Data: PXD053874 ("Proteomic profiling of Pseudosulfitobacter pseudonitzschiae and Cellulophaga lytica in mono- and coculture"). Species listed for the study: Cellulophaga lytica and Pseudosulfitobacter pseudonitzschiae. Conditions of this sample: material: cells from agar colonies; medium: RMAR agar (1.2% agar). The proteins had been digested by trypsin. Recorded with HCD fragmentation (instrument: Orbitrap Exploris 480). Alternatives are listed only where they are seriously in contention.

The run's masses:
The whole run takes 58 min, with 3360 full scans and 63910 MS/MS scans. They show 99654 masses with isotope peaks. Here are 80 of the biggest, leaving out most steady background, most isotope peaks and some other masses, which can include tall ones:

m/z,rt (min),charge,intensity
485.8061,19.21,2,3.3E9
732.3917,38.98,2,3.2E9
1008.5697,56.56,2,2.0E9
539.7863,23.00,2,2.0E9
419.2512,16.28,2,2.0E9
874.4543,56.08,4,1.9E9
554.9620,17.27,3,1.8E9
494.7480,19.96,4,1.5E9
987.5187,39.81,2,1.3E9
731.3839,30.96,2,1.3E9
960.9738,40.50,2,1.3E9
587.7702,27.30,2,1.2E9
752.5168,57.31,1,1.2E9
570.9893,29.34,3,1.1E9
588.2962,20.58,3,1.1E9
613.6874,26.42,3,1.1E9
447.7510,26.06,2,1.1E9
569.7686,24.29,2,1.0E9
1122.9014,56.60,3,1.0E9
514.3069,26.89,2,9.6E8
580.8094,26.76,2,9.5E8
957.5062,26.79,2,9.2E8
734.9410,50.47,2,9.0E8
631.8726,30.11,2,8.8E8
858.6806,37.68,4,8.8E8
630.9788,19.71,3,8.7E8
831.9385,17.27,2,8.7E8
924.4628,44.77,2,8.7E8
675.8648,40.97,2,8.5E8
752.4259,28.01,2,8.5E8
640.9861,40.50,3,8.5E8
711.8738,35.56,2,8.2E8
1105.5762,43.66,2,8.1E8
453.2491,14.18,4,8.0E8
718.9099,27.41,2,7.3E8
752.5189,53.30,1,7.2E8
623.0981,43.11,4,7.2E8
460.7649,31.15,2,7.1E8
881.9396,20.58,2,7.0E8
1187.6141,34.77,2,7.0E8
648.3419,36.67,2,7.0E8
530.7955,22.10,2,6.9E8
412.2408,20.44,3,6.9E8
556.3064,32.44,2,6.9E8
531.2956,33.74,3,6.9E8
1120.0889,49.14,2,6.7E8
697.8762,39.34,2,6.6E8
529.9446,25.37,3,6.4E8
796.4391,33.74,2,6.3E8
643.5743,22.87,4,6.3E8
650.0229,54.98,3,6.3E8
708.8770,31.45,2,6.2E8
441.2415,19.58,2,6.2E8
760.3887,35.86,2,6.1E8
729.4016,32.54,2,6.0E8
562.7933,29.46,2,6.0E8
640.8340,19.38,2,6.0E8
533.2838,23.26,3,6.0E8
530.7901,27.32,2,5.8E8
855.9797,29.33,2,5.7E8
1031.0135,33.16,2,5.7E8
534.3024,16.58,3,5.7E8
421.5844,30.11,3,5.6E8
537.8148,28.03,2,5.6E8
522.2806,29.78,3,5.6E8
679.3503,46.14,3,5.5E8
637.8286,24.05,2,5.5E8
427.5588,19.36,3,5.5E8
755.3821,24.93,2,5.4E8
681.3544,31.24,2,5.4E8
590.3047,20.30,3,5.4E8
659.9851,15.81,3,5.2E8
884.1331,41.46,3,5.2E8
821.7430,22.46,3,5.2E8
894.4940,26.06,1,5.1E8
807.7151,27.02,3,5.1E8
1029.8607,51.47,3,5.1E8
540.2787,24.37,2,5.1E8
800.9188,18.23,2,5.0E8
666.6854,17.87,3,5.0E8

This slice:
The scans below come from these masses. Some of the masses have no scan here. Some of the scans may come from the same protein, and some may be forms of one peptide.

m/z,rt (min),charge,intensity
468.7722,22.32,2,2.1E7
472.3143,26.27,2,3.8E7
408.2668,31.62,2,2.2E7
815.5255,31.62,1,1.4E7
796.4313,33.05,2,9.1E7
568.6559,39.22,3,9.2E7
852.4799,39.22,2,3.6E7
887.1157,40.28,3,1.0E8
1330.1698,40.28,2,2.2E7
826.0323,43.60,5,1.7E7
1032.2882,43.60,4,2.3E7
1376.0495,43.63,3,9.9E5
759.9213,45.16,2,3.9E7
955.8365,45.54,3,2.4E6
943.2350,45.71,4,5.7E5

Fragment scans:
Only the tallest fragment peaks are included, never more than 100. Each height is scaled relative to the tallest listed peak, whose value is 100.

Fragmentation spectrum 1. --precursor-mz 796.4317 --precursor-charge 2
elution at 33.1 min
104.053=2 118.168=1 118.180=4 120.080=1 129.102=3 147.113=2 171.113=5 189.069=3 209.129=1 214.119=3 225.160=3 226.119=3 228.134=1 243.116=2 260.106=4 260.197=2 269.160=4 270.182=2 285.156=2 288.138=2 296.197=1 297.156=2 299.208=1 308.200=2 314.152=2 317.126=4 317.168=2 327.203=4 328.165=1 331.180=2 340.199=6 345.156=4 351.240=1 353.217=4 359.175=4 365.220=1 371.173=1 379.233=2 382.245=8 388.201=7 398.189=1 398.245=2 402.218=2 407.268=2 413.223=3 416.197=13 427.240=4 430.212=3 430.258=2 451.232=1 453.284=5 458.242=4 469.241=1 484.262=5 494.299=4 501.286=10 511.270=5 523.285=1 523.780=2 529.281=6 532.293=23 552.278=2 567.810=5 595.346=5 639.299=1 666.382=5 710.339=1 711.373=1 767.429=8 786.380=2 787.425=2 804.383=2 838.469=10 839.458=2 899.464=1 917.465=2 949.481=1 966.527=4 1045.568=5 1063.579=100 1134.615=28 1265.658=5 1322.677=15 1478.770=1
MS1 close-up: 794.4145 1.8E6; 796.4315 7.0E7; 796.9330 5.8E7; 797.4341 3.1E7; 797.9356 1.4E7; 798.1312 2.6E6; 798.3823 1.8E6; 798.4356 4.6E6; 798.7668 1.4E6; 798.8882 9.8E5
Ions assigned: 104.053 = Imm-M, 120.080 = Imm-F, 129.102 = y1-H2O, 147.113 = y1, 171.113 = b2, 189.069 = internal GM, 214.119 = internal GVG, 226.119 = internal PQ, 260.106 = internal GMA, 260.197 = y2, 270.182 = b3, 288.138 = internal VGM, 297.156 = internal APQ, 299.208 = a4, 327.203 = b4, 359.175 = internal VGMA, 407.268 = y3, 458.242 = b5, 469.241 = internal PQATA, 494.299 = y4, 501.286 = a6, 511.270 = b6-H2O, 523.285 = y10-H2O 2+, 523.780 = y10-NH3 2+, 529.281 = b6, 532.293 = y10 2+, 567.810 = y11 2+, 595.346 = y5, 666.382 = y6, 711.373 = y14 2+, 767.429 = y7, 787.425 = prec-H2O 2+, 838.469 = y8, 966.527 = y9, 1045.568 = y10-H2O, 1063.579 = y10, 1134.615 = y11, 1265.658 = y12, 1322.677 = y13, 1478.770 = y15
Proposed sequence: IGVGMAPQATATSFLK
Confidence: very high, 99%
Competing matches: none

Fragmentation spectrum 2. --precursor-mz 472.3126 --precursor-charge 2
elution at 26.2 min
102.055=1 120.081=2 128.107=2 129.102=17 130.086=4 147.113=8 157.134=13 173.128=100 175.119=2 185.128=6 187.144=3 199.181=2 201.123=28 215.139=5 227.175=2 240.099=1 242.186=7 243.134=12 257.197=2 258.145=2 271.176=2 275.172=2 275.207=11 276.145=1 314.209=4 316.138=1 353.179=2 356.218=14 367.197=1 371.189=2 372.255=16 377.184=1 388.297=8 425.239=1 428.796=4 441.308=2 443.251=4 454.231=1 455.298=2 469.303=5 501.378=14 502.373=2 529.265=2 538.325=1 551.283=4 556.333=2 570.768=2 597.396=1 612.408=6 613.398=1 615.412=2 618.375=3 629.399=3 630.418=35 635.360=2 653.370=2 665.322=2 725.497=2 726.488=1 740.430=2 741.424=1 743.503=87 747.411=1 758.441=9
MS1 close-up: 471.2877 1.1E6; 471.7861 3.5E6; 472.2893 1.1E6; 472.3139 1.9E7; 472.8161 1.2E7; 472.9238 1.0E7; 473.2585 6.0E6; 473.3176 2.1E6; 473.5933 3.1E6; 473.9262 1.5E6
Ions assigned: 102.055 = Imm-E, 129.102 = y1-H2O, 130.086 = y1-NH3, 147.113 = y1, 173.128 = a2, 199.181 = internal II-CO, 201.123 = b2, 215.139 = internal IE-CO, 227.175 = internal II, 243.134 = internal IE, 257.197 = y2-H2O, 275.207 = y2, 314.209 = b3, 356.218 = internal IIE, 372.255 = y6 2+, 388.297 = y3, 425.239 = b4-H2O, 428.796 = y7 2+, 443.251 = b4, 469.303 = internal IIEI, 501.378 = y4, 538.325 = b5-H2O, 556.333 = b5, 612.408 = y5-H2O, 613.398 = y5-NH3, 630.418 = y5, 725.497 = y6-H2O, 743.503 = y6
Proposed sequence: SIIEILKK
Confidence: very high, 99%
Competing matches: none
Looks chimeric with: KIYFTVNPSGYK, 3+, precursor 472.92. Ions: 242.186 = b2, 367.197 = y3, 454.231 = y4, 551.283 = y5, 653.370 = b5, 665.322 = y6

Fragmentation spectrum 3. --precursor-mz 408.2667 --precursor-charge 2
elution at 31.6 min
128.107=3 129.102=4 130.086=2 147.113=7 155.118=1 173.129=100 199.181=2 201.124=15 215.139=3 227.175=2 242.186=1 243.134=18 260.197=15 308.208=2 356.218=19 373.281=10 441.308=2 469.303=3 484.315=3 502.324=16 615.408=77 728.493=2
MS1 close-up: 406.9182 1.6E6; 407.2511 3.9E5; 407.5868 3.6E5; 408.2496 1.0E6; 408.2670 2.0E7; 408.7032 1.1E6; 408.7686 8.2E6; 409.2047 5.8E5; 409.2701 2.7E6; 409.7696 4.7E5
Compared with scan 2, this peptide measures about 128.09 Da lighter. Shared peaks include scan 2's b2 and y1. Shifted by that mass, divided by the ion's charge: scan 2's y3 to 260.197 (y2 here), y4 to 373.281 (y3 here), y5 to 502.324 (y4 here), y6 to 615.408 (y5 here), y6 2+ to 308.208 (y5 2+ here).
Ions assigned: 129.102 = y1-H2O, 130.086 = y1-NH3, 147.113 = y1, 173.129 = a2, 199.181 = internal II-CO, 201.124 = b2, 215.139 = internal IE-CO, 227.175 = internal II, 242.186 = y2-H2O, 243.134 = internal IE, 260.197 = y2, 308.208 = y5 2+, 356.218 = internal IIE, 373.281 = y3, 469.303 = internal IIEI, 484.315 = y4-H2O, 502.324 = y4, 615.408 = y5, 728.493 = y6
Proposed sequence: SIIEILK
Confidence: very high, 99%
Competing matches: none

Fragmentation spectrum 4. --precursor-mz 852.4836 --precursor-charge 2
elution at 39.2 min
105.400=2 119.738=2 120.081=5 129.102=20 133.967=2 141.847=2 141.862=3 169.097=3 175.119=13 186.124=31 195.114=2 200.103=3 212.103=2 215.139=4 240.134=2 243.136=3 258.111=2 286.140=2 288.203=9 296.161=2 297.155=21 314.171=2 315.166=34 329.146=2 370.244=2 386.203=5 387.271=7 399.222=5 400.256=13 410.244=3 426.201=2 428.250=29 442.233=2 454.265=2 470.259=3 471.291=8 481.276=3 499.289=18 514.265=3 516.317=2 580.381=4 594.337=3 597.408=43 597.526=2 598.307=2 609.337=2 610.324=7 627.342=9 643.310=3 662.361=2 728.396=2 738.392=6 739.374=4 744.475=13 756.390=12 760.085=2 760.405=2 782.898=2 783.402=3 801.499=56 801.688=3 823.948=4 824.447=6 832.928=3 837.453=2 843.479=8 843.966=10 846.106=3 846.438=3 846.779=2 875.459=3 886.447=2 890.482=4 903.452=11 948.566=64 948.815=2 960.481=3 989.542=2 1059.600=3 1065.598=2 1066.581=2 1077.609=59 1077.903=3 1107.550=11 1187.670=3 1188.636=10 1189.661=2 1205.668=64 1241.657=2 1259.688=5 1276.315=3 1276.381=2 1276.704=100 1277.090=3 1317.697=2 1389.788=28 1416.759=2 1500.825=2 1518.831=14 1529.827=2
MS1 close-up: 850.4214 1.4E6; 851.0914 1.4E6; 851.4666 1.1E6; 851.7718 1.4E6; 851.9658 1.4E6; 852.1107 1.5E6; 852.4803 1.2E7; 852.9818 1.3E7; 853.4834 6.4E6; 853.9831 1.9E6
Ions assigned: 120.081 = Imm-F, 169.097 = b2-NH3, 175.119 = y1, 186.124 = b2, 200.103 = internal AQ, 215.139 = internal EI-CO, 243.136 = internal EI, 258.111 = internal QE, 288.203 = y2, 296.161 = internal EIA-H2O, 297.155 = b3-H2O, 314.171 = internal EIA, 315.166 = b3, 329.146 = internal AQE, 370.244 = y3-NH3, 387.271 = y3, 400.256 = a4, 410.244 = b4-H2O, 428.250 = b4, 442.233 = internal EIAQ, 471.291 = a5, 481.276 = b5-H2O, 499.289 = b5, 580.381 = y5-NH3, 594.337 = y10-H2O 2+, 597.408 = y5, 609.337 = b6-H2O, 610.324 = b6-NH3, 627.342 = b6, 728.396 = a7, 744.475 = y6, 756.390 = b7, 801.499 = y7, 843.479 = prec-H2O 2+, 843.966 = prec-NH3 2+, 875.459 = a8, 903.452 = b8, 948.566 = y8, 960.481 = b9, 1059.600 = y9-H2O, 1077.609 = y9, 1107.550 = b10, 1188.636 = y10-NH3, 1205.668 = y10, 1259.688 = y11-NH3, 1276.704 = y11, 1389.788 = y12, 1416.759 = b13, 1500.825 = y13-H2O, 1518.831 = y13, 1529.827 = b14
Proposed sequence: GKEIAQEFGFPLVIR
Confidence: very high, 99%
Competing matches: none

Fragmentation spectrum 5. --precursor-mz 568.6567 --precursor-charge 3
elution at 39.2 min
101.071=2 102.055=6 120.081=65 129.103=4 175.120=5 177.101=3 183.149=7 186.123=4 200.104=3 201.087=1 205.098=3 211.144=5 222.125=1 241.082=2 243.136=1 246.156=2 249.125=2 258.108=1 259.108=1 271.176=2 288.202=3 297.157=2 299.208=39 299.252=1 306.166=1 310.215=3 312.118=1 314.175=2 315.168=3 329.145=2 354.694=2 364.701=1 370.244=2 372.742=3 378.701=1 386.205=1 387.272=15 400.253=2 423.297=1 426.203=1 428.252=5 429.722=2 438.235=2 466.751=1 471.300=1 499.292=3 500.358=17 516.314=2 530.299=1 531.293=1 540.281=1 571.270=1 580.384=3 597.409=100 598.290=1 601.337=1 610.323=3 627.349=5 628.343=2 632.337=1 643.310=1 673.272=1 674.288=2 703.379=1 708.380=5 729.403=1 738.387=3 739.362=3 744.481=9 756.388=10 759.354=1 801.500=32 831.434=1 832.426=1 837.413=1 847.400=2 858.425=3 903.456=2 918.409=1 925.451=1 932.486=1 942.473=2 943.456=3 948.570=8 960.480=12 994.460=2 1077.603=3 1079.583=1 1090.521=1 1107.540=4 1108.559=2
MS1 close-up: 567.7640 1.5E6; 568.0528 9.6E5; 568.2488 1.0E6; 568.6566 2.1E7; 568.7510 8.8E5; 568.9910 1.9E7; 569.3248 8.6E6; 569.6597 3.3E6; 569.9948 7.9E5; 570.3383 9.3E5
The same neutral mass as scan 4, in a different charge state and at about the same time. Shared peaks include that scan's y1, y2, y3, y5, y6, y7, y8 and y9.
Ions assigned: 101.071 = Imm-Q, 102.055 = Imm-E, 120.081 = Imm-F, 175.120 = y1, 177.101 = internal FG-CO, 183.149 = internal PL-CO, 186.123 = b2, 200.104 = internal AQ, 205.098 = internal FG, 211.144 = internal PL, 243.136 = internal EI, 258.108 = internal QE, 271.176 = y2-NH3, 288.202 = y2, 297.157 = b3-H2O, 299.208 = y5 2+, 310.215 = internal PLV, 314.175 = b6 2+, 315.168 = b3, 329.145 = internal AQE, 370.244 = y3-NH3, 372.742 = y6 2+, 378.701 = b7 2+, 387.272 = y3, 400.253 = a4, 423.297 = internal PLVI, 428.252 = b4, 499.292 = b5, 500.358 = y4, 530.299 = y9-H2O 2+, 580.384 = y5-NH3, 597.409 = y5, 610.323 = b6-NH3, 627.349 = b6, 738.387 = b7-H2O, 739.362 = b7-NH3, 744.481 = y6, 756.388 = b7, 801.500 = y7, 903.456 = b8, 932.486 = a9, 942.473 = b9-H2O, 943.456 = b9-NH3, 948.570 = y8, 960.480 = b9, 1077.603 = y9, 1090.521 = b10-NH3, 1107.540 = b10
Proposed sequence: GKEIAQEFGFPLVIR
Confidence: very high, 99%
Competing matches: none

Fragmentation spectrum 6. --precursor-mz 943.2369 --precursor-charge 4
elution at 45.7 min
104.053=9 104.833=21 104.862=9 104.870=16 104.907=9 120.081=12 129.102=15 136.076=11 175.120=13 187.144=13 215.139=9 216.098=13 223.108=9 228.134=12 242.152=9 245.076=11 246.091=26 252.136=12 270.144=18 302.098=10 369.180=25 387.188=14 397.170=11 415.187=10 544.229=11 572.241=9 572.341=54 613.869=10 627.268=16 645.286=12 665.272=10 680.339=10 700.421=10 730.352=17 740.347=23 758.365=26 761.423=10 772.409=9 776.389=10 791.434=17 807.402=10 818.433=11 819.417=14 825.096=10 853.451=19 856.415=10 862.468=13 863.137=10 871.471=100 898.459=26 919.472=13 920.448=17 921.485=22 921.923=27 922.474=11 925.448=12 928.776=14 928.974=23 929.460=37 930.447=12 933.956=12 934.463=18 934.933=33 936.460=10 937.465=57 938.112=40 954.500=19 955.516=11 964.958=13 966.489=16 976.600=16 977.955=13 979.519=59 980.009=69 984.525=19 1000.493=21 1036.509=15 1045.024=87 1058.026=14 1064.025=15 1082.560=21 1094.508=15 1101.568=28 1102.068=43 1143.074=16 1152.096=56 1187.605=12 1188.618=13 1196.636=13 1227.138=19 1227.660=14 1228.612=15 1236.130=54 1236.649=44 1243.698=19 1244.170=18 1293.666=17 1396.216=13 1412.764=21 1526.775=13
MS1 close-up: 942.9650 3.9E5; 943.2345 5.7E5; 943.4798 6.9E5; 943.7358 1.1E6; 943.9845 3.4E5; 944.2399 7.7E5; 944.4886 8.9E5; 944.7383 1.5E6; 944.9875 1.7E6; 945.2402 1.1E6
Ions assigned: 104.053 = Imm-M, 129.102 = y1-H2O, 136.076 = Imm-Y, 187.144 = internal TI-CO, 215.139 = internal TI, 216.098 = internal NT, 228.134 = internal IN, 245.076 = b2, 252.136 = internal PAT-H2O, 270.144 = internal PAT, 302.098 = b3, 387.188 = a4, 397.170 = b4-H2O, 415.187 = b4, 544.229 = b5, 572.341 = y5, 613.869 = y10 2+, 627.268 = b6-H2O, 700.421 = y6, 740.347 = b7-H2O, 758.365 = b7, 772.409 = y13 2+, 862.468 = y15-H2O 2+, 871.471 = y15 2+, 928.974 = y16 2+, 929.460 = y25 3+, 976.600 = y8, 979.519 = y17 2+, 984.525 = b9, 1036.509 = y18-NH3 2+, 1045.024 = y18 2+, 1101.568 = y19 2+, 1102.068 = y19 2+ isotope, 1143.074 = y20-H2O 2+, 1152.096 = y20 2+, 1187.605 = y21 2+, 1227.138 = y22-H2O 2+, 1236.130 = y22 2+, 1412.764 = y12, 1526.775 = y13-NH3
Proposed sequence: EDGIETILINSNPATIMTDPTMADHIYLKPLNTK
Confidence: very high, 99%
Competing matches: none

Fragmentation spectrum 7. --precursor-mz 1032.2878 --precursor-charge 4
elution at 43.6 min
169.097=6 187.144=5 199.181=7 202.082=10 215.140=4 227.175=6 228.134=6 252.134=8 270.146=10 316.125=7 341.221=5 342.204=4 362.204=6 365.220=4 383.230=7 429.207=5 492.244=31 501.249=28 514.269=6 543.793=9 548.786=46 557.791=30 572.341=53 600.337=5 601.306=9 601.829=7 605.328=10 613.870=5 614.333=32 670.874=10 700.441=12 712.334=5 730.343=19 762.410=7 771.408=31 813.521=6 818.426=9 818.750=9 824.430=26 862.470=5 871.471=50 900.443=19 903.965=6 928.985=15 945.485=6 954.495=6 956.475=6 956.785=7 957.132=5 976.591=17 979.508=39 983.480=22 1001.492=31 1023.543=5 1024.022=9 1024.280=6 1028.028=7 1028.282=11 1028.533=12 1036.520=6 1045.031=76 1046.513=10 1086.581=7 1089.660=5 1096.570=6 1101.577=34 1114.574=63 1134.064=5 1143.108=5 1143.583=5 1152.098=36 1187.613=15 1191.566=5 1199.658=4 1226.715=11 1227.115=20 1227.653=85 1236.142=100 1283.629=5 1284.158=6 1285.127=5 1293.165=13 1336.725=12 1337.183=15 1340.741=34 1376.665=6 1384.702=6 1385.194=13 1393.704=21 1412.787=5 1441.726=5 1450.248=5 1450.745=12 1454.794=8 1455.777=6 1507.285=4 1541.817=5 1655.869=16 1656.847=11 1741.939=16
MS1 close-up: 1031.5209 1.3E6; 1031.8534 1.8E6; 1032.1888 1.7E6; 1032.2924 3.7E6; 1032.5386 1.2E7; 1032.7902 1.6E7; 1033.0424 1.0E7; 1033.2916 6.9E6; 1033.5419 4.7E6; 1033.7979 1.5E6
Against scan 6, this peptide measures about 356.20 Da heavier. Shared peaks include that scan's y15 2+, y16 2+, y17 2+, y18 2+, y19 2+, y20 2+, y21 2+ and y22 2+. Moved by the same mass: that scan's b4 to 771.408 (b7 here), b5 to 900.443 (b8 here), b7 to 1114.574 (b10 here), b9 to 1340.741 (b12 here).
Ions assigned: 169.097 = internal PA, 187.144 = internal TI-CO, 199.181 = internal IL-CO, 202.082 = internal NS, 215.140 = internal TI, 227.175 = internal IL, 228.134 = internal IN, 252.134 = internal PAT-H2O, 270.146 = internal PAT, 316.125 = internal NSN, 341.221 = internal LIN, 342.204 = y6-NH3 2+, 362.204 = y3, 383.230 = internal PATI, 492.244 = b9-H2O 2+, 501.249 = b9 2+, 514.269 = internal PATIM, 548.786 = b10-H2O 2+, 557.791 = b10 2+, 572.341 = y5, 601.306 = b5, 605.328 = b11-H2O 2+, 613.870 = y10 2+, 614.333 = b11 2+, 670.874 = b12 2+, 700.441 = y6, 762.410 = b14-H2O 2+, 771.408 = b7, 813.521 = y7, 824.430 = y22 3+, 862.470 = y15-H2O 2+, 871.471 = y15 2+, 900.443 = b8, 903.965 = b17-NH3 2+, 928.985 = y16 2+, 954.495 = b18-NH3 2+, 976.591 = y8, 979.508 = y17 2+, 983.480 = b9-H2O, 1001.492 = b9, 1028.028 = prec-NH3 4+, 1028.282 = prec-NH3 4+ isotope, 1028.533 = prec-NH3 4+ 2nd isotope, 1036.520 = y18-NH3 2+, 1045.031 = y18 2+, 1086.581 = a10, 1089.660 = y9, 1096.570 = b10-H2O, 1101.577 = y19 2+, 1114.574 = b10, 1143.108 = y20-H2O 2+, 1143.583 = y20-NH3 2+, 1152.098 = y20 2+, 1187.613 = y21 2+, 1226.715 = y10, 1227.115 = y22-H2O 2+, 1227.653 = b11, 1236.142 = y22 2+, 1283.629 = b24-NH3 2+, 1284.158 = y23-H2O 2+, 1293.165 = y23 2+, 1340.741 = b12, 1384.702 = b26-NH3 2+, 1385.194 = y25-NH3 2+, 1393.704 = y25 2+, 1412.787 = y12, 1441.726 = b27-H2O 2+, 1450.248 = y26 2+, 1450.745 = y26 2+ isotope, 1454.794 = b13, 1541.817 = b14, 1655.869 = b15, 1741.939 = y15
Proposed sequence: SLREDGIETILINSNPATIMTDPTMADHIYLKPLNTK
Confidence: very high, 99%
Competing matches: none

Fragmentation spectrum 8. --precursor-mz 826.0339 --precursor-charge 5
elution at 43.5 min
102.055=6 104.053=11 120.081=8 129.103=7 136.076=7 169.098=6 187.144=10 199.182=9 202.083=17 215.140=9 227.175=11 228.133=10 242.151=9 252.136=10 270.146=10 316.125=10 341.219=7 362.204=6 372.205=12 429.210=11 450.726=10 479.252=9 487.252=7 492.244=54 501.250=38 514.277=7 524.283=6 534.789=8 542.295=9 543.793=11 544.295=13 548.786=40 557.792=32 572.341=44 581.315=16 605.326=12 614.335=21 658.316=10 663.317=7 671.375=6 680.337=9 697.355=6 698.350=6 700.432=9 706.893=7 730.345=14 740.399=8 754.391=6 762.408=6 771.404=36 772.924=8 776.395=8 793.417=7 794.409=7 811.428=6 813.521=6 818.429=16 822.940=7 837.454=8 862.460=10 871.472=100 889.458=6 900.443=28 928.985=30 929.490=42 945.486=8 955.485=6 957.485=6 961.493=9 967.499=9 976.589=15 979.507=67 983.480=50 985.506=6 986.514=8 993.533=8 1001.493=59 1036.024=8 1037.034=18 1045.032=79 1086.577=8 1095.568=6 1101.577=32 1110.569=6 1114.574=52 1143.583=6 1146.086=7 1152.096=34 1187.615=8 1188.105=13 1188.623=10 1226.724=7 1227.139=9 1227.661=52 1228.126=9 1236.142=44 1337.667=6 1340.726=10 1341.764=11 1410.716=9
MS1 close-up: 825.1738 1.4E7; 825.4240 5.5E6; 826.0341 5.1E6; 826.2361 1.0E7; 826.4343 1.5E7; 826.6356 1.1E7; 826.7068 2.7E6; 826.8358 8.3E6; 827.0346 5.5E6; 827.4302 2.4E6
The same neutral mass as scan 7, in a different charge state and at about the same time. Recurring here: that scan's y15 2+, y16 2+, y17 2+, y18 2+, y19 2+, y20 2+, y21 2+ and y22 2+.
Ions assigned: 102.055 = Imm-E, 104.053 = Imm-M, 129.103 = y1-H2O, 136.076 = Imm-Y, 169.098 = internal PA, 187.144 = internal TI-CO, 199.182 = internal IL-CO, 202.083 = internal NS, 215.140 = internal TI, 227.175 = internal IL, 228.133 = internal IN, 252.136 = internal PAT-H2O, 270.146 = internal PAT, 316.125 = internal NSN, 341.219 = internal LIN, 362.204 = y3, 429.210 = internal INSN, 450.726 = b8 2+, 492.244 = b9-H2O 2+, 501.250 = b9 2+, 548.786 = b10-H2O 2+, 557.792 = b10 2+, 572.341 = y5, 581.315 = y15 3+, 605.326 = b11-H2O 2+, 614.335 = b11 2+, 658.316 = b6, 671.375 = y11 2+, 700.432 = y6, 706.893 = y12 2+, 762.408 = b14-H2O 2+, 771.404 = b7, 813.521 = y7, 822.940 = y14 2+, 862.460 = y15-H2O 2+, 871.472 = y15 2+, 900.443 = b8, 928.985 = y16 2+, 929.490 = y16 2+ isotope, 976.589 = y8, 979.507 = y17 2+, 983.480 = b9-H2O, 1001.493 = b9, 1036.024 = y18-H2O 2+, 1045.032 = y18 2+, 1086.577 = a10, 1101.577 = y19 2+, 1114.574 = b10, 1143.583 = y20-NH3 2+, 1152.096 = y20 2+, 1187.615 = y21 2+, 1226.724 = y10, 1227.139 = y22-H2O 2+, 1227.661 = b11, 1236.142 = y22 2+, 1341.764 = y11
Proposed sequence: SLREDGIETILINSNPATIMTDPTMADHIYLKPLNTK
Confidence: very high, 99%
Competing matches: none

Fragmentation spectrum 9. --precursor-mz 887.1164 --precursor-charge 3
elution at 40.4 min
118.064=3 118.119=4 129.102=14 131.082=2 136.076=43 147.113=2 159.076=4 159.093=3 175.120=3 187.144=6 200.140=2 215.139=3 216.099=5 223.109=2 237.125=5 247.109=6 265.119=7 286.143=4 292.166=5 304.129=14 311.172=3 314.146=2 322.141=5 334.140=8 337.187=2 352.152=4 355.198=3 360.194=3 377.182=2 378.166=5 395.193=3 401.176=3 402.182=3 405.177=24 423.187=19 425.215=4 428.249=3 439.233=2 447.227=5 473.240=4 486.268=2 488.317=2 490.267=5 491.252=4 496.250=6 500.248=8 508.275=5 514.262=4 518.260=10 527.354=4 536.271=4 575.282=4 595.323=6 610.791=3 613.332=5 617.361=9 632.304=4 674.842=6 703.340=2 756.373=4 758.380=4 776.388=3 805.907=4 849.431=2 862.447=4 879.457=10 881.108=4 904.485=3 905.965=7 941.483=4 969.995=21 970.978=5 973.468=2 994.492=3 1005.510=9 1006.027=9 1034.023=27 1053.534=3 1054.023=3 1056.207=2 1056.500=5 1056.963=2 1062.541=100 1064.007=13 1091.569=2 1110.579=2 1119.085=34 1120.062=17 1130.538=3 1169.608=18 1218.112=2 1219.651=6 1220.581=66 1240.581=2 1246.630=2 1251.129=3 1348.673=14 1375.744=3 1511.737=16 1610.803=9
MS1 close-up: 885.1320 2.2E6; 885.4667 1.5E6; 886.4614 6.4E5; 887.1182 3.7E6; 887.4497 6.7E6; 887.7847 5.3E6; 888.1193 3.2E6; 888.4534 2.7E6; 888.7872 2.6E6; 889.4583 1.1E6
Ions assigned: 131.082 = a2, 136.076 = Imm-Y, 159.076 = b2, 175.120 = y1, 187.144 = internal TL-CO, 215.139 = internal TL, 216.099 = internal GAS, 237.125 = internal YT-CO, 247.109 = internal YT-H2O, 265.119 = internal YT, 292.166 = internal YK, 304.129 = b3-H2O, 322.141 = b3, 334.140 = internal SYT-H2O, 337.187 = internal KPE-H2O, 352.152 = internal SYT, 355.198 = internal KPE, 395.193 = a4, 405.177 = b4-H2O, 423.187 = b4, 488.317 = y4, 508.275 = a5, 518.260 = b5-H2O, 536.271 = b5, 575.282 = b6-H2O, 610.791 = y10 2+, 617.361 = y5, 632.304 = b7-H2O, 674.842 = y11 2+, 703.340 = b8-H2O, 756.373 = y12 2+, 805.907 = y13 2+, 862.447 = y14 2+, 879.457 = y7, 881.108 = prec-H2O 3+, 905.965 = y15 2+, 941.483 = y16 2+, 969.995 = y17 2+, 994.492 = y8, 1005.510 = y18 2+, 1034.023 = y19 2+, 1053.534 = y20-H2O 2+, 1054.023 = y20-NH3 2+, 1062.541 = y20 2+, 1119.085 = y21 2+, 1169.608 = y22 2+, 1220.581 = y10, 1251.129 = y23 2+, 1348.673 = y11, 1511.737 = y12, 1610.803 = y13
Proposed sequence: ASYTLGGAGASIVYKPEDFDELLSR
Confidence: very high, 99%
Competing matches: none

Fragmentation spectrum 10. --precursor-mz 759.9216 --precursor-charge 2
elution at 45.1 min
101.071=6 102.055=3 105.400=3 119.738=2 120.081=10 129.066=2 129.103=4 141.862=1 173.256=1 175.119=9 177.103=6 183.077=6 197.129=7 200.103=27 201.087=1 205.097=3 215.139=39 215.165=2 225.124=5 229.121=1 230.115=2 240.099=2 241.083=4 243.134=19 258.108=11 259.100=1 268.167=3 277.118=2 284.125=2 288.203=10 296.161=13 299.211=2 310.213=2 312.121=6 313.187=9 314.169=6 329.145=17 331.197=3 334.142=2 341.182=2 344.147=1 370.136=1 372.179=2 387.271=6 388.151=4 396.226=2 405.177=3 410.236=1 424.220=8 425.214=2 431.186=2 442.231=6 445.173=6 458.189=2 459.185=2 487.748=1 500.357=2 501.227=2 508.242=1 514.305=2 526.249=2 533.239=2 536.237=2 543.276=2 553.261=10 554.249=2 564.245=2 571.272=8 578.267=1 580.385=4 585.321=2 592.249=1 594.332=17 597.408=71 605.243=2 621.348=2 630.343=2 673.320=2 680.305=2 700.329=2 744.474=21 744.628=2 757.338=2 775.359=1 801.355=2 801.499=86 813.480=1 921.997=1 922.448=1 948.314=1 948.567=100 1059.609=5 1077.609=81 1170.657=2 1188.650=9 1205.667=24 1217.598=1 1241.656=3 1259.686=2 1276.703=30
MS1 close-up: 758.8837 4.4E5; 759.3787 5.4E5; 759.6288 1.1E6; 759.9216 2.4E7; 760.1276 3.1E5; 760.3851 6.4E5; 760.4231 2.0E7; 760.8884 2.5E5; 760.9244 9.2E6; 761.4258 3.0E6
Against scan 5, this peptide measures about 185.12 Da lighter. Shared peaks include scan 5's y2, y3, y4, y5, y6, y7, y8 and y9. Moved by the same mass: that scan's b4 to 243.134 (b2 here), b5 to 314.169 (b3 here), b6 to 442.231 (b4 here), b7 to 571.272 (b5 here), b9 to 775.359 (b7 here).
Ions assigned: 101.071 = Imm-Q, 102.055 = a1, 120.081 = Imm-F, 175.119 = y1, 177.103 = internal FG-CO, 200.103 = internal AQ, 205.097 = internal FG, 215.139 = a2, 225.124 = b2-H2O, 230.115 = internal QE-CO, 240.099 = internal QE-H2O, 243.134 = b2, 258.108 = internal QE, 277.118 = internal EF, 288.203 = y2, 296.161 = b3-H2O, 310.213 = internal PLV, 313.187 = internal IAQ, 314.169 = b3, 329.145 = internal AQE, 334.142 = internal EFG, 387.271 = y3, 405.177 = internal QEF, 424.220 = b4-H2O, 442.231 = b4, 500.357 = y4, 543.276 = a5, 553.261 = b5-H2O, 554.249 = b5-NH3, 571.272 = b5, 580.385 = y5-NH3, 594.332 = y10-H2O 2+, 597.408 = y5, 630.343 = y11-NH3 2+, 700.329 = b6-H2O, 744.474 = y6, 775.359 = b7, 801.499 = y7, 948.567 = y8, 1059.609 = y9-H2O, 1077.609 = y9, 1188.650 = y10-NH3, 1205.667 = y10, 1259.686 = y11-NH3, 1276.703 = y11
Proposed sequence: EIAQEFGFPLVIR
Confidence: very high, 99%
Competing matches: none

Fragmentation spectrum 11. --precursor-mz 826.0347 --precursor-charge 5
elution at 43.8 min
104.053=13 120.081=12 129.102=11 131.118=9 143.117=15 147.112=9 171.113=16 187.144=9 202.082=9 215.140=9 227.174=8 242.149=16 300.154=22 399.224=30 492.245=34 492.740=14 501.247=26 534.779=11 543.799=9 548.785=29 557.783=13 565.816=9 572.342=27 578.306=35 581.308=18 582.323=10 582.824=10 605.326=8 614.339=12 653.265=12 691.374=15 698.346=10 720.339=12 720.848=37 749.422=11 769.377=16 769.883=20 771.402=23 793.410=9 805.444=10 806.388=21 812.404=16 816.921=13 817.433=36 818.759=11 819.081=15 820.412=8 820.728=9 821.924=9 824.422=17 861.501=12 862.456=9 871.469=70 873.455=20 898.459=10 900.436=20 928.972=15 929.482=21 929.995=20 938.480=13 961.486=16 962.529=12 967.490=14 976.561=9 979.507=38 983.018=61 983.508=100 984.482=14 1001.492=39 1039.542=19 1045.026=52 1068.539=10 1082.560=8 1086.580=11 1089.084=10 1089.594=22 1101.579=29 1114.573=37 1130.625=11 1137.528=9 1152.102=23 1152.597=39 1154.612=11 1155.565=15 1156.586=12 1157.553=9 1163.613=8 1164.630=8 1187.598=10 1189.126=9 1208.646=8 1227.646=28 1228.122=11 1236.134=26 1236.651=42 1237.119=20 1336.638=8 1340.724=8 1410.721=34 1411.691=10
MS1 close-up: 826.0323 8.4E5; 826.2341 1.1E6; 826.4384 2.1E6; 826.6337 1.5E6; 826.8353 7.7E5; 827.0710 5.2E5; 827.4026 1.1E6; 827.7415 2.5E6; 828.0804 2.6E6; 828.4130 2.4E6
The same precursor as scan 8 and at about the same time. Shared peaks include that scan's y15 3+, y16 2+, y17 2+, y18 2+, y19 2+, y20 2+, y21 2+ and y22 2+.
Ions assigned: 104.053 = Imm-M, 129.102 = y1-H2O, 147.112 = y1, 300.154 = internal GIE, 492.245 = b9-H2O 2+, 492.740 = b9-NH3 2+, 501.247 = b9 2+, 548.785 = b10-H2O 2+, 557.783 = b10 2+, 572.342 = y5, 581.308 = y15 3+, 605.326 = b11-H2O 2+, 614.339 = b11 2+, 771.402 = b7, 824.422 = y22 3+, 862.456 = y23 3+, 871.469 = y15 2+, 900.436 = b8, 928.972 = y16 2+, 929.482 = y25 3+, 979.507 = y17 2+, 984.482 = b9-NH3, 1001.492 = b9, 1045.026 = y18 2+, 1086.580 = a10, 1101.579 = y19 2+, 1114.573 = b10, 1152.102 = y20 2+, 1152.597 = y20 2+ isotope, 1187.598 = y21 2+, 1227.646 = b11, 1236.134 = y22 2+, 1340.724 = b12
Proposed sequence: SLREDGIETILINSNPATIMTDPTMADHIYLKPLNTK
Confidence: high, 90%
Competing matches: none

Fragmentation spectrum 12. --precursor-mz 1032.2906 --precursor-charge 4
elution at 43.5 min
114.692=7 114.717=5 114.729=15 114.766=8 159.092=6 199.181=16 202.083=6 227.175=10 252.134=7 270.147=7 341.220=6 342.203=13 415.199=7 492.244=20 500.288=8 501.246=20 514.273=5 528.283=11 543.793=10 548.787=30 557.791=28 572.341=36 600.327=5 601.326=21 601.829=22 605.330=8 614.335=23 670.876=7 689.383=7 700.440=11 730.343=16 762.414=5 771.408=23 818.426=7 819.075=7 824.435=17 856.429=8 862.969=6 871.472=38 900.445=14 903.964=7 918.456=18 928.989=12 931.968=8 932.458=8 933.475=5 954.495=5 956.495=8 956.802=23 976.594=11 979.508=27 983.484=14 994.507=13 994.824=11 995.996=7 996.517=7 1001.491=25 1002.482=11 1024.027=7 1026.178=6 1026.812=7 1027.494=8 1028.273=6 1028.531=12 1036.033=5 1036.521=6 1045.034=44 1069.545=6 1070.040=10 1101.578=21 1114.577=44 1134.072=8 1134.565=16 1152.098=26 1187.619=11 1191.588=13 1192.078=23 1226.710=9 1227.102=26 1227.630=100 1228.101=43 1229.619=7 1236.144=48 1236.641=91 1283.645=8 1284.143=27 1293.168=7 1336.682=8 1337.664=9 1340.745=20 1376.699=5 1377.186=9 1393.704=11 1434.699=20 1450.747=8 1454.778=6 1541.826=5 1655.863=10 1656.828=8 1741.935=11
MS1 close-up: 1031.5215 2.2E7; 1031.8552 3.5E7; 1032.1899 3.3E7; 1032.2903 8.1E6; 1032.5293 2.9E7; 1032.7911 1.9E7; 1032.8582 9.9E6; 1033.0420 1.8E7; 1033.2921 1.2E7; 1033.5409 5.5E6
The same neutral mass as scan 8, at another charge and at about the same time. Recurring here: scan 8's y15 2+, y16 2+, y17 2+, y18 2+, y19 2+, y20 2+, y21 2+ and y22 2+.
Ions assigned: 199.181 = internal IL-CO, 202.083 = internal NS, 227.175 = internal IL, 252.134 = internal PAT-H2O, 270.147 = internal PAT, 341.220 = internal LIN, 492.244 = b9-H2O 2+, 501.246 = b9 2+, 514.273 = internal PATIM, 548.787 = b10-H2O 2+, 557.791 = b10 2+, 572.341 = y5, 605.330 = b11-H2O 2+, 614.335 = b11 2+, 670.876 = b12 2+, 700.440 = y6, 762.414 = b14-H2O 2+, 771.408 = b7, 824.435 = y22 3+, 862.969 = y15-NH3 2+, 871.472 = y15 2+, 900.445 = b8, 903.964 = b17-NH3 2+, 928.989 = y16 2+, 954.495 = b18-NH3 2+, 976.594 = y8, 979.508 = y17 2+, 983.484 = b9-H2O, 1001.491 = b9, 1036.033 = y18-H2O 2+, 1036.521 = y18-NH3 2+, 1045.034 = y18 2+, 1101.578 = y19 2+, 1114.577 = b10, 1152.098 = y20 2+, 1187.619 = y21 2+, 1227.630 = y22-NH3 2+, 1236.144 = y22 2+, 1236.641 = y22 2+ isotope, 1283.645 = b24-NH3 2+, 1284.143 = y23-H2O 2+, 1293.168 = y23 2+, 1336.682 = y24 2+, 1340.745 = b12, 1393.704 = y25 2+, 1454.778 = b13, 1541.826 = b14, 1655.863 = b15, 1741.935 = y15
Proposed sequence: SLREDGIETILINSNPATIMTDPTMADHIYLKPLNTK
Confidence: very high, 99%
Competing matches: none

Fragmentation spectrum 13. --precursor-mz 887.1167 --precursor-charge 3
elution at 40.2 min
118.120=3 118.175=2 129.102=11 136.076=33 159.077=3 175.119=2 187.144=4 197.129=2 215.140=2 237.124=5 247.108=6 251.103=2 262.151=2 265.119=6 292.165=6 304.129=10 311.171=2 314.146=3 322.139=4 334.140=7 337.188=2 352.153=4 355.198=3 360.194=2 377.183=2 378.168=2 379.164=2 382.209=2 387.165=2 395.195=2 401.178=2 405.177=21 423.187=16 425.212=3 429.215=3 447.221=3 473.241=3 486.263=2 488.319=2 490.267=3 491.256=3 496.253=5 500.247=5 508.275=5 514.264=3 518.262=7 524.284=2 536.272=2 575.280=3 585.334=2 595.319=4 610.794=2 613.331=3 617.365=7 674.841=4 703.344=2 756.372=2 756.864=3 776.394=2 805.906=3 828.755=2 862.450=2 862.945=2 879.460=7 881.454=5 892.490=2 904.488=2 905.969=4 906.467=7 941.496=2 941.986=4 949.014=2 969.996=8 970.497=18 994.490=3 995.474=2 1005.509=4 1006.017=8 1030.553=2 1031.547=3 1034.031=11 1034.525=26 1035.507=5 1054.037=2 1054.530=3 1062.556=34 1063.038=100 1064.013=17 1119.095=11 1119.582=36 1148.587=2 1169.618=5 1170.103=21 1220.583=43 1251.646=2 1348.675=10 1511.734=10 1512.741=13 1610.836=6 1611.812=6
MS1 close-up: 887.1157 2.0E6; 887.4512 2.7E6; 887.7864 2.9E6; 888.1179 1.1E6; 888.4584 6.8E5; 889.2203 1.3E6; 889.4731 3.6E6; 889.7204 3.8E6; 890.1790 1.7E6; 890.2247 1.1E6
The same precursor as scan 9 and at about the same time. Recurring here: scan 9's y13 2+, y14 2+, y15 2+, y16 2+, y17 2+, y18 2+, y19 2+ and y22 2+.
Ions assigned: 136.076 = Imm-Y, 159.077 = b2, 175.119 = y1, 262.151 = y2, 304.129 = b3-H2O, 322.139 = b3, 334.140 = internal SYT-H2O, 337.188 = internal KPE-H2O, 352.153 = internal SYT, 355.198 = internal KPE, 395.195 = a4, 405.177 = b4-H2O, 423.187 = b4, 488.319 = y4, 508.275 = a5, 518.262 = b5-H2O, 536.272 = b5, 575.280 = b6-H2O, 610.794 = y10 2+, 617.365 = y5, 674.841 = y11 2+, 703.344 = b8-H2O, 756.372 = y12 2+, 805.906 = y13 2+, 862.450 = y14 2+, 862.945 = y14 2+ isotope, 879.460 = y7, 905.969 = y15 2+, 906.467 = y15 2+ isotope, 941.496 = y16 2+, 969.996 = y17 2+, 970.497 = y17 2+ isotope, 994.490 = y8, 1005.509 = y18 2+, 1006.017 = y18 2+ isotope, 1034.031 = y19 2+, 1034.525 = y19 2+ isotope, 1054.037 = y20-NH3 2+, 1054.530 = y20-NH3 2+ isotope, 1148.587 = b13, 1169.618 = y22 2+, 1220.583 = y10, 1348.675 = y11, 1511.734 = y12, 1512.741 = y12 isotope
Proposed sequence: ASYTLGGAGASIVYKPEDFDELLSR
Confidence: very high, 99%
Competing matches: none

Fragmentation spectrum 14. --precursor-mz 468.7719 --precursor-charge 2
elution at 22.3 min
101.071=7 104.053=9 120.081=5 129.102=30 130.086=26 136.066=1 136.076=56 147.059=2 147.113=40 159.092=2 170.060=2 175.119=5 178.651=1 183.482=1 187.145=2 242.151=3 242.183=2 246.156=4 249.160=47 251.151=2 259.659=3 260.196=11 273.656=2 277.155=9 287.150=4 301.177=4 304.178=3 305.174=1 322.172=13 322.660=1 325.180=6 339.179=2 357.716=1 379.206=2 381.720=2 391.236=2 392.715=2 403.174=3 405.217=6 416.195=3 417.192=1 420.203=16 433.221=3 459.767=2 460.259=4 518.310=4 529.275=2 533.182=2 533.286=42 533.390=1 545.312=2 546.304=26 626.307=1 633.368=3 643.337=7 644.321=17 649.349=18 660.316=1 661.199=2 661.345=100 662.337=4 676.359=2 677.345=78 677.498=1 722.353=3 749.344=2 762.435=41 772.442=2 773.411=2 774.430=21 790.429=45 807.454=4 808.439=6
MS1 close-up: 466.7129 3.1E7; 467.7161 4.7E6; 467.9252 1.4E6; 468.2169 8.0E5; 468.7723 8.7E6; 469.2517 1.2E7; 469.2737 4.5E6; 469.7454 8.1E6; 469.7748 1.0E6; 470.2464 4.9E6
Ions assigned: 104.053 = Imm-M, 120.081 = Imm-F, 129.102 = y1-H2O, 130.086 = y1-NH3, 147.113 = y1, 260.196 = y2, 273.656 = b4 2+, 287.150 = b2-NH3, 304.178 = b2, 339.179 = b5 2+, 391.236 = y3, 416.195 = b3-NH3, 433.221 = b3, 459.767 = prec-H2O 2+, 460.259 = prec-NH3 2+, 518.310 = a4, 529.275 = b4-NH3, 546.304 = b4, 633.368 = y5, 649.349 = a5, 660.316 = b5-NH3, 677.345 = b5, 762.435 = a6, 772.442 = y6-NH3, 773.411 = b6-NH3, 790.429 = b6
Proposed sequence: FRELMLK
Confidence: very high, 99%
Competing matches: none

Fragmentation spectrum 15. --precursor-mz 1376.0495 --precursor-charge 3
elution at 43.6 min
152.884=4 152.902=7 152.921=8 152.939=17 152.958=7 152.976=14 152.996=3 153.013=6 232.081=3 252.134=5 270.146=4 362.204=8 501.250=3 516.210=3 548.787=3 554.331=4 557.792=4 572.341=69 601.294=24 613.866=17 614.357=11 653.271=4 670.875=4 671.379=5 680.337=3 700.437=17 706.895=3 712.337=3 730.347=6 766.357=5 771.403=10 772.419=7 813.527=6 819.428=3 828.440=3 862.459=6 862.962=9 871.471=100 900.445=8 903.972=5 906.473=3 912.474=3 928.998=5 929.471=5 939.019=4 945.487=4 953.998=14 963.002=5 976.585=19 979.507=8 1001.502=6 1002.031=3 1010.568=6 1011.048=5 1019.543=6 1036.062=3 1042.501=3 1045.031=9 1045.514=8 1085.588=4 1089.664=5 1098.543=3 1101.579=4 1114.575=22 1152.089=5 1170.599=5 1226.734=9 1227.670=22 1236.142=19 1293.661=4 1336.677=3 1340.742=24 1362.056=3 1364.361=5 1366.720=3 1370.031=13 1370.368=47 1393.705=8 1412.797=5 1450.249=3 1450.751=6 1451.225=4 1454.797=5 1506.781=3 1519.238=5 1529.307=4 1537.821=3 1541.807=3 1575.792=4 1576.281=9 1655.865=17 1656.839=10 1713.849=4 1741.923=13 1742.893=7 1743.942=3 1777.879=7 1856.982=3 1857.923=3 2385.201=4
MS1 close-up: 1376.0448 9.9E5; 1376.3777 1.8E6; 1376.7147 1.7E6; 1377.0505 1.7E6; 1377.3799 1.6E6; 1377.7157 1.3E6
The same neutral mass as scan 7, in a different charge state and at about the same time. Shared peaks include scan 7's y16 2+, y17 2+, y18 2+, y19 2+, y20 2+, y22 2+, y25 2+ and y26 2+.
Ions assigned: 252.134 = internal PAT-H2O, 270.146 = internal PAT, 362.204 = y3, 501.250 = b9 2+, 516.210 = internal PTMAD, 548.787 = b10-H2O 2+, 554.331 = y5-H2O, 557.792 = b10 2+, 572.341 = y5, 601.294 = b5, 613.866 = y10 2+, 653.271 = internal PTMADH, 670.875 = b12 2+, 671.379 = y11 2+, 700.437 = y6, 706.895 = y12 2+, 771.403 = b7, 772.419 = y13 2+, 813.527 = y7, 819.428 = b15-H2O 2+, 828.440 = b15 2+, 862.459 = y15-H2O 2+, 862.962 = y15-NH3 2+, 871.471 = y15 2+, 900.445 = b8, 903.972 = b17-NH3 2+, 912.474 = b17 2+, 928.998 = y16 2+, 953.998 = b18-H2O 2+, 963.002 = b18 2+, 976.585 = y8, 979.507 = y17 2+, 1001.502 = b9, 1011.048 = b19-NH3 2+, 1019.543 = b19 2+, 1045.031 = y18 2+, 1089.664 = y9, 1101.579 = y19 2+, 1114.575 = b10, 1152.089 = y20 2+, 1226.734 = y10, 1227.670 = b11, 1236.142 = y22 2+, 1336.677 = y24 2+, 1340.742 = b12, 1370.031 = prec-H2O 3+, 1370.368 = prec-NH3 3+, 1393.705 = y25 2+, 1412.797 = y12, 1450.249 = y26 2+, 1450.751 = y26 2+ isotope, 1454.797 = b13, 1506.781 = y27 2+, 1519.238 = b28 2+, 1541.807 = b14, 1575.792 = b29 2+, 1576.281 = b29 2+ isotope, 1655.865 = b15, 1713.849 = b31 2+, 1741.923 = y15, 1777.879 = b32 2+, 1856.982 = y16, 2385.201 = b22
Proposed sequence: SLREDGIETILINSNPATIMTDPTMADHIYLKPLNTK
Confidence: very high, 99%
Competing matches: none

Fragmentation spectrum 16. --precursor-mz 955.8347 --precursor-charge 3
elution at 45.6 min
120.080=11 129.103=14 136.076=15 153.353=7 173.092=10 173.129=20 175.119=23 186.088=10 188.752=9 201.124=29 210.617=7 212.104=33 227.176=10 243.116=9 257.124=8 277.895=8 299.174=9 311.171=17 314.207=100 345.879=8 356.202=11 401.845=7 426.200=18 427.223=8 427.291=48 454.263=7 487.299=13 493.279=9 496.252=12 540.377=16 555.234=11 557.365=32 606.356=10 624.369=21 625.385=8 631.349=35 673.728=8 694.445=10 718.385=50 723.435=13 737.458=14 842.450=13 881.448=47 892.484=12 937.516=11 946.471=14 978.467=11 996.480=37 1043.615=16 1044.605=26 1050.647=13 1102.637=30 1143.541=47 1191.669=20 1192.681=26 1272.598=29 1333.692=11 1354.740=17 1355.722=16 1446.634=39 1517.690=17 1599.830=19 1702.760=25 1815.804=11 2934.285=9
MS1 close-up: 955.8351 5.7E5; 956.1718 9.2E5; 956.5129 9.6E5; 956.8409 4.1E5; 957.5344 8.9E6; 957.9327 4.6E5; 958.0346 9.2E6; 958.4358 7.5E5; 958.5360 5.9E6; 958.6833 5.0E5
Ions assigned: 120.080 = Imm-F, 136.076 = Imm-Y, 173.129 = a2, 175.119 = y1, 186.088 = internal GQ, 201.124 = b2, 227.176 = internal IL, 257.124 = internal GQA, 299.174 = internal IGQ, 314.207 = b3, 427.291 = b4, 487.299 = y4, 540.377 = b5, 631.349 = y6, 718.385 = y7, 723.435 = b8-H2O, 881.448 = y8, 978.467 = y9-H2O, 996.480 = y9, 1050.647 = b11, 1143.541 = y10, 1272.598 = y11, 1446.634 = y12, 1517.690 = y13, 1702.760 = y15
Proposed sequence: SILIIGSGPIVIGQAC[+71.0371]EFDYSGSQALR
Confidence: high, 90%
Competing matches: none

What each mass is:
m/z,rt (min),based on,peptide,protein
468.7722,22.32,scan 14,FRELMLK,"Carbamoyl-phosphate synthase, large subunit (F0RGH4)"
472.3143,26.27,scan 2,SIIEILKK,"Carbamoyl-phosphate synthase, large subunit (F0RGH4)"
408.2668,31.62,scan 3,SIIEILK,"Carbamoyl-phosphate synthase, large subunit (F0RGH4)"
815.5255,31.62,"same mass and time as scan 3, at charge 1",SIIEILK,"Carbamoyl-phosphate synthase, large subunit (F0RGH4)"
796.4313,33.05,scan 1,IGVGMAPQATATSFLK,"Carbamoyl-phosphate synthase, large subunit (F0RGH4)"
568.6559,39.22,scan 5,GKEIAQEFGFPLVIR,"Carbamoyl-phosphate synthase, large subunit (F0RGH4)"
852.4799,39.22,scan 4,GKEIAQEFGFPLVIR,"Carbamoyl-phosphate synthase, large subunit (F0RGH4)"
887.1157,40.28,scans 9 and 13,ASYTLGGAGASIVYKPEDFDELLSR,"Carbamoyl-phosphate synthase, large subunit (F0RGH4)"
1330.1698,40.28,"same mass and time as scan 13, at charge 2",ASYTLGGAGASIVYKPEDFDELLSR,"Carbamoyl-phosphate synthase, large subunit (F0RGH4)"
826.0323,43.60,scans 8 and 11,SLREDGIETILINSNPATIMTDPTMADHIYLKPLNTK,"Carbamoyl-phosphate synthase, large subunit (F0RGH4)"
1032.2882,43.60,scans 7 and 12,SLREDGIETILINSNPATIMTDPTMADHIYLKPLNTK,"Carbamoyl-phosphate synthase, large subunit (F0RGH4)"
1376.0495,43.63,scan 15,SLREDGIETILINSNPATIMTDPTMADHIYLKPLNTK,"Carbamoyl-phosphate synthase, large subunit (F0RGH4)"
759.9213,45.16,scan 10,EIAQEFGFPLVIR,"Carbamoyl-phosphate synthase, large subunit (F0RGH4)"
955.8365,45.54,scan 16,SILIIGSGPIVIGQAC[+71.0371]EFDYSGSQALR,"Carbamoyl-phosphate synthase, large subunit (F0RGH4)"
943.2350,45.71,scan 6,EDGIETILINSNPATIMTDPTMADHIYLKPLNTK,"Carbamoyl-phosphate synthase, large subunit (F0RGH4)"

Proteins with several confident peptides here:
- Scans 1, 2, 3, 4, 5, 6, 7, 8, 9, 10, 11, 12, 13, 14, 15 and 16: 10 peptides of Carbamoyl-phosphate synthase, large subunit (Celly_0164, F0RGH4). These scans cover residues 9-80 and 133-195 of its 950 residues.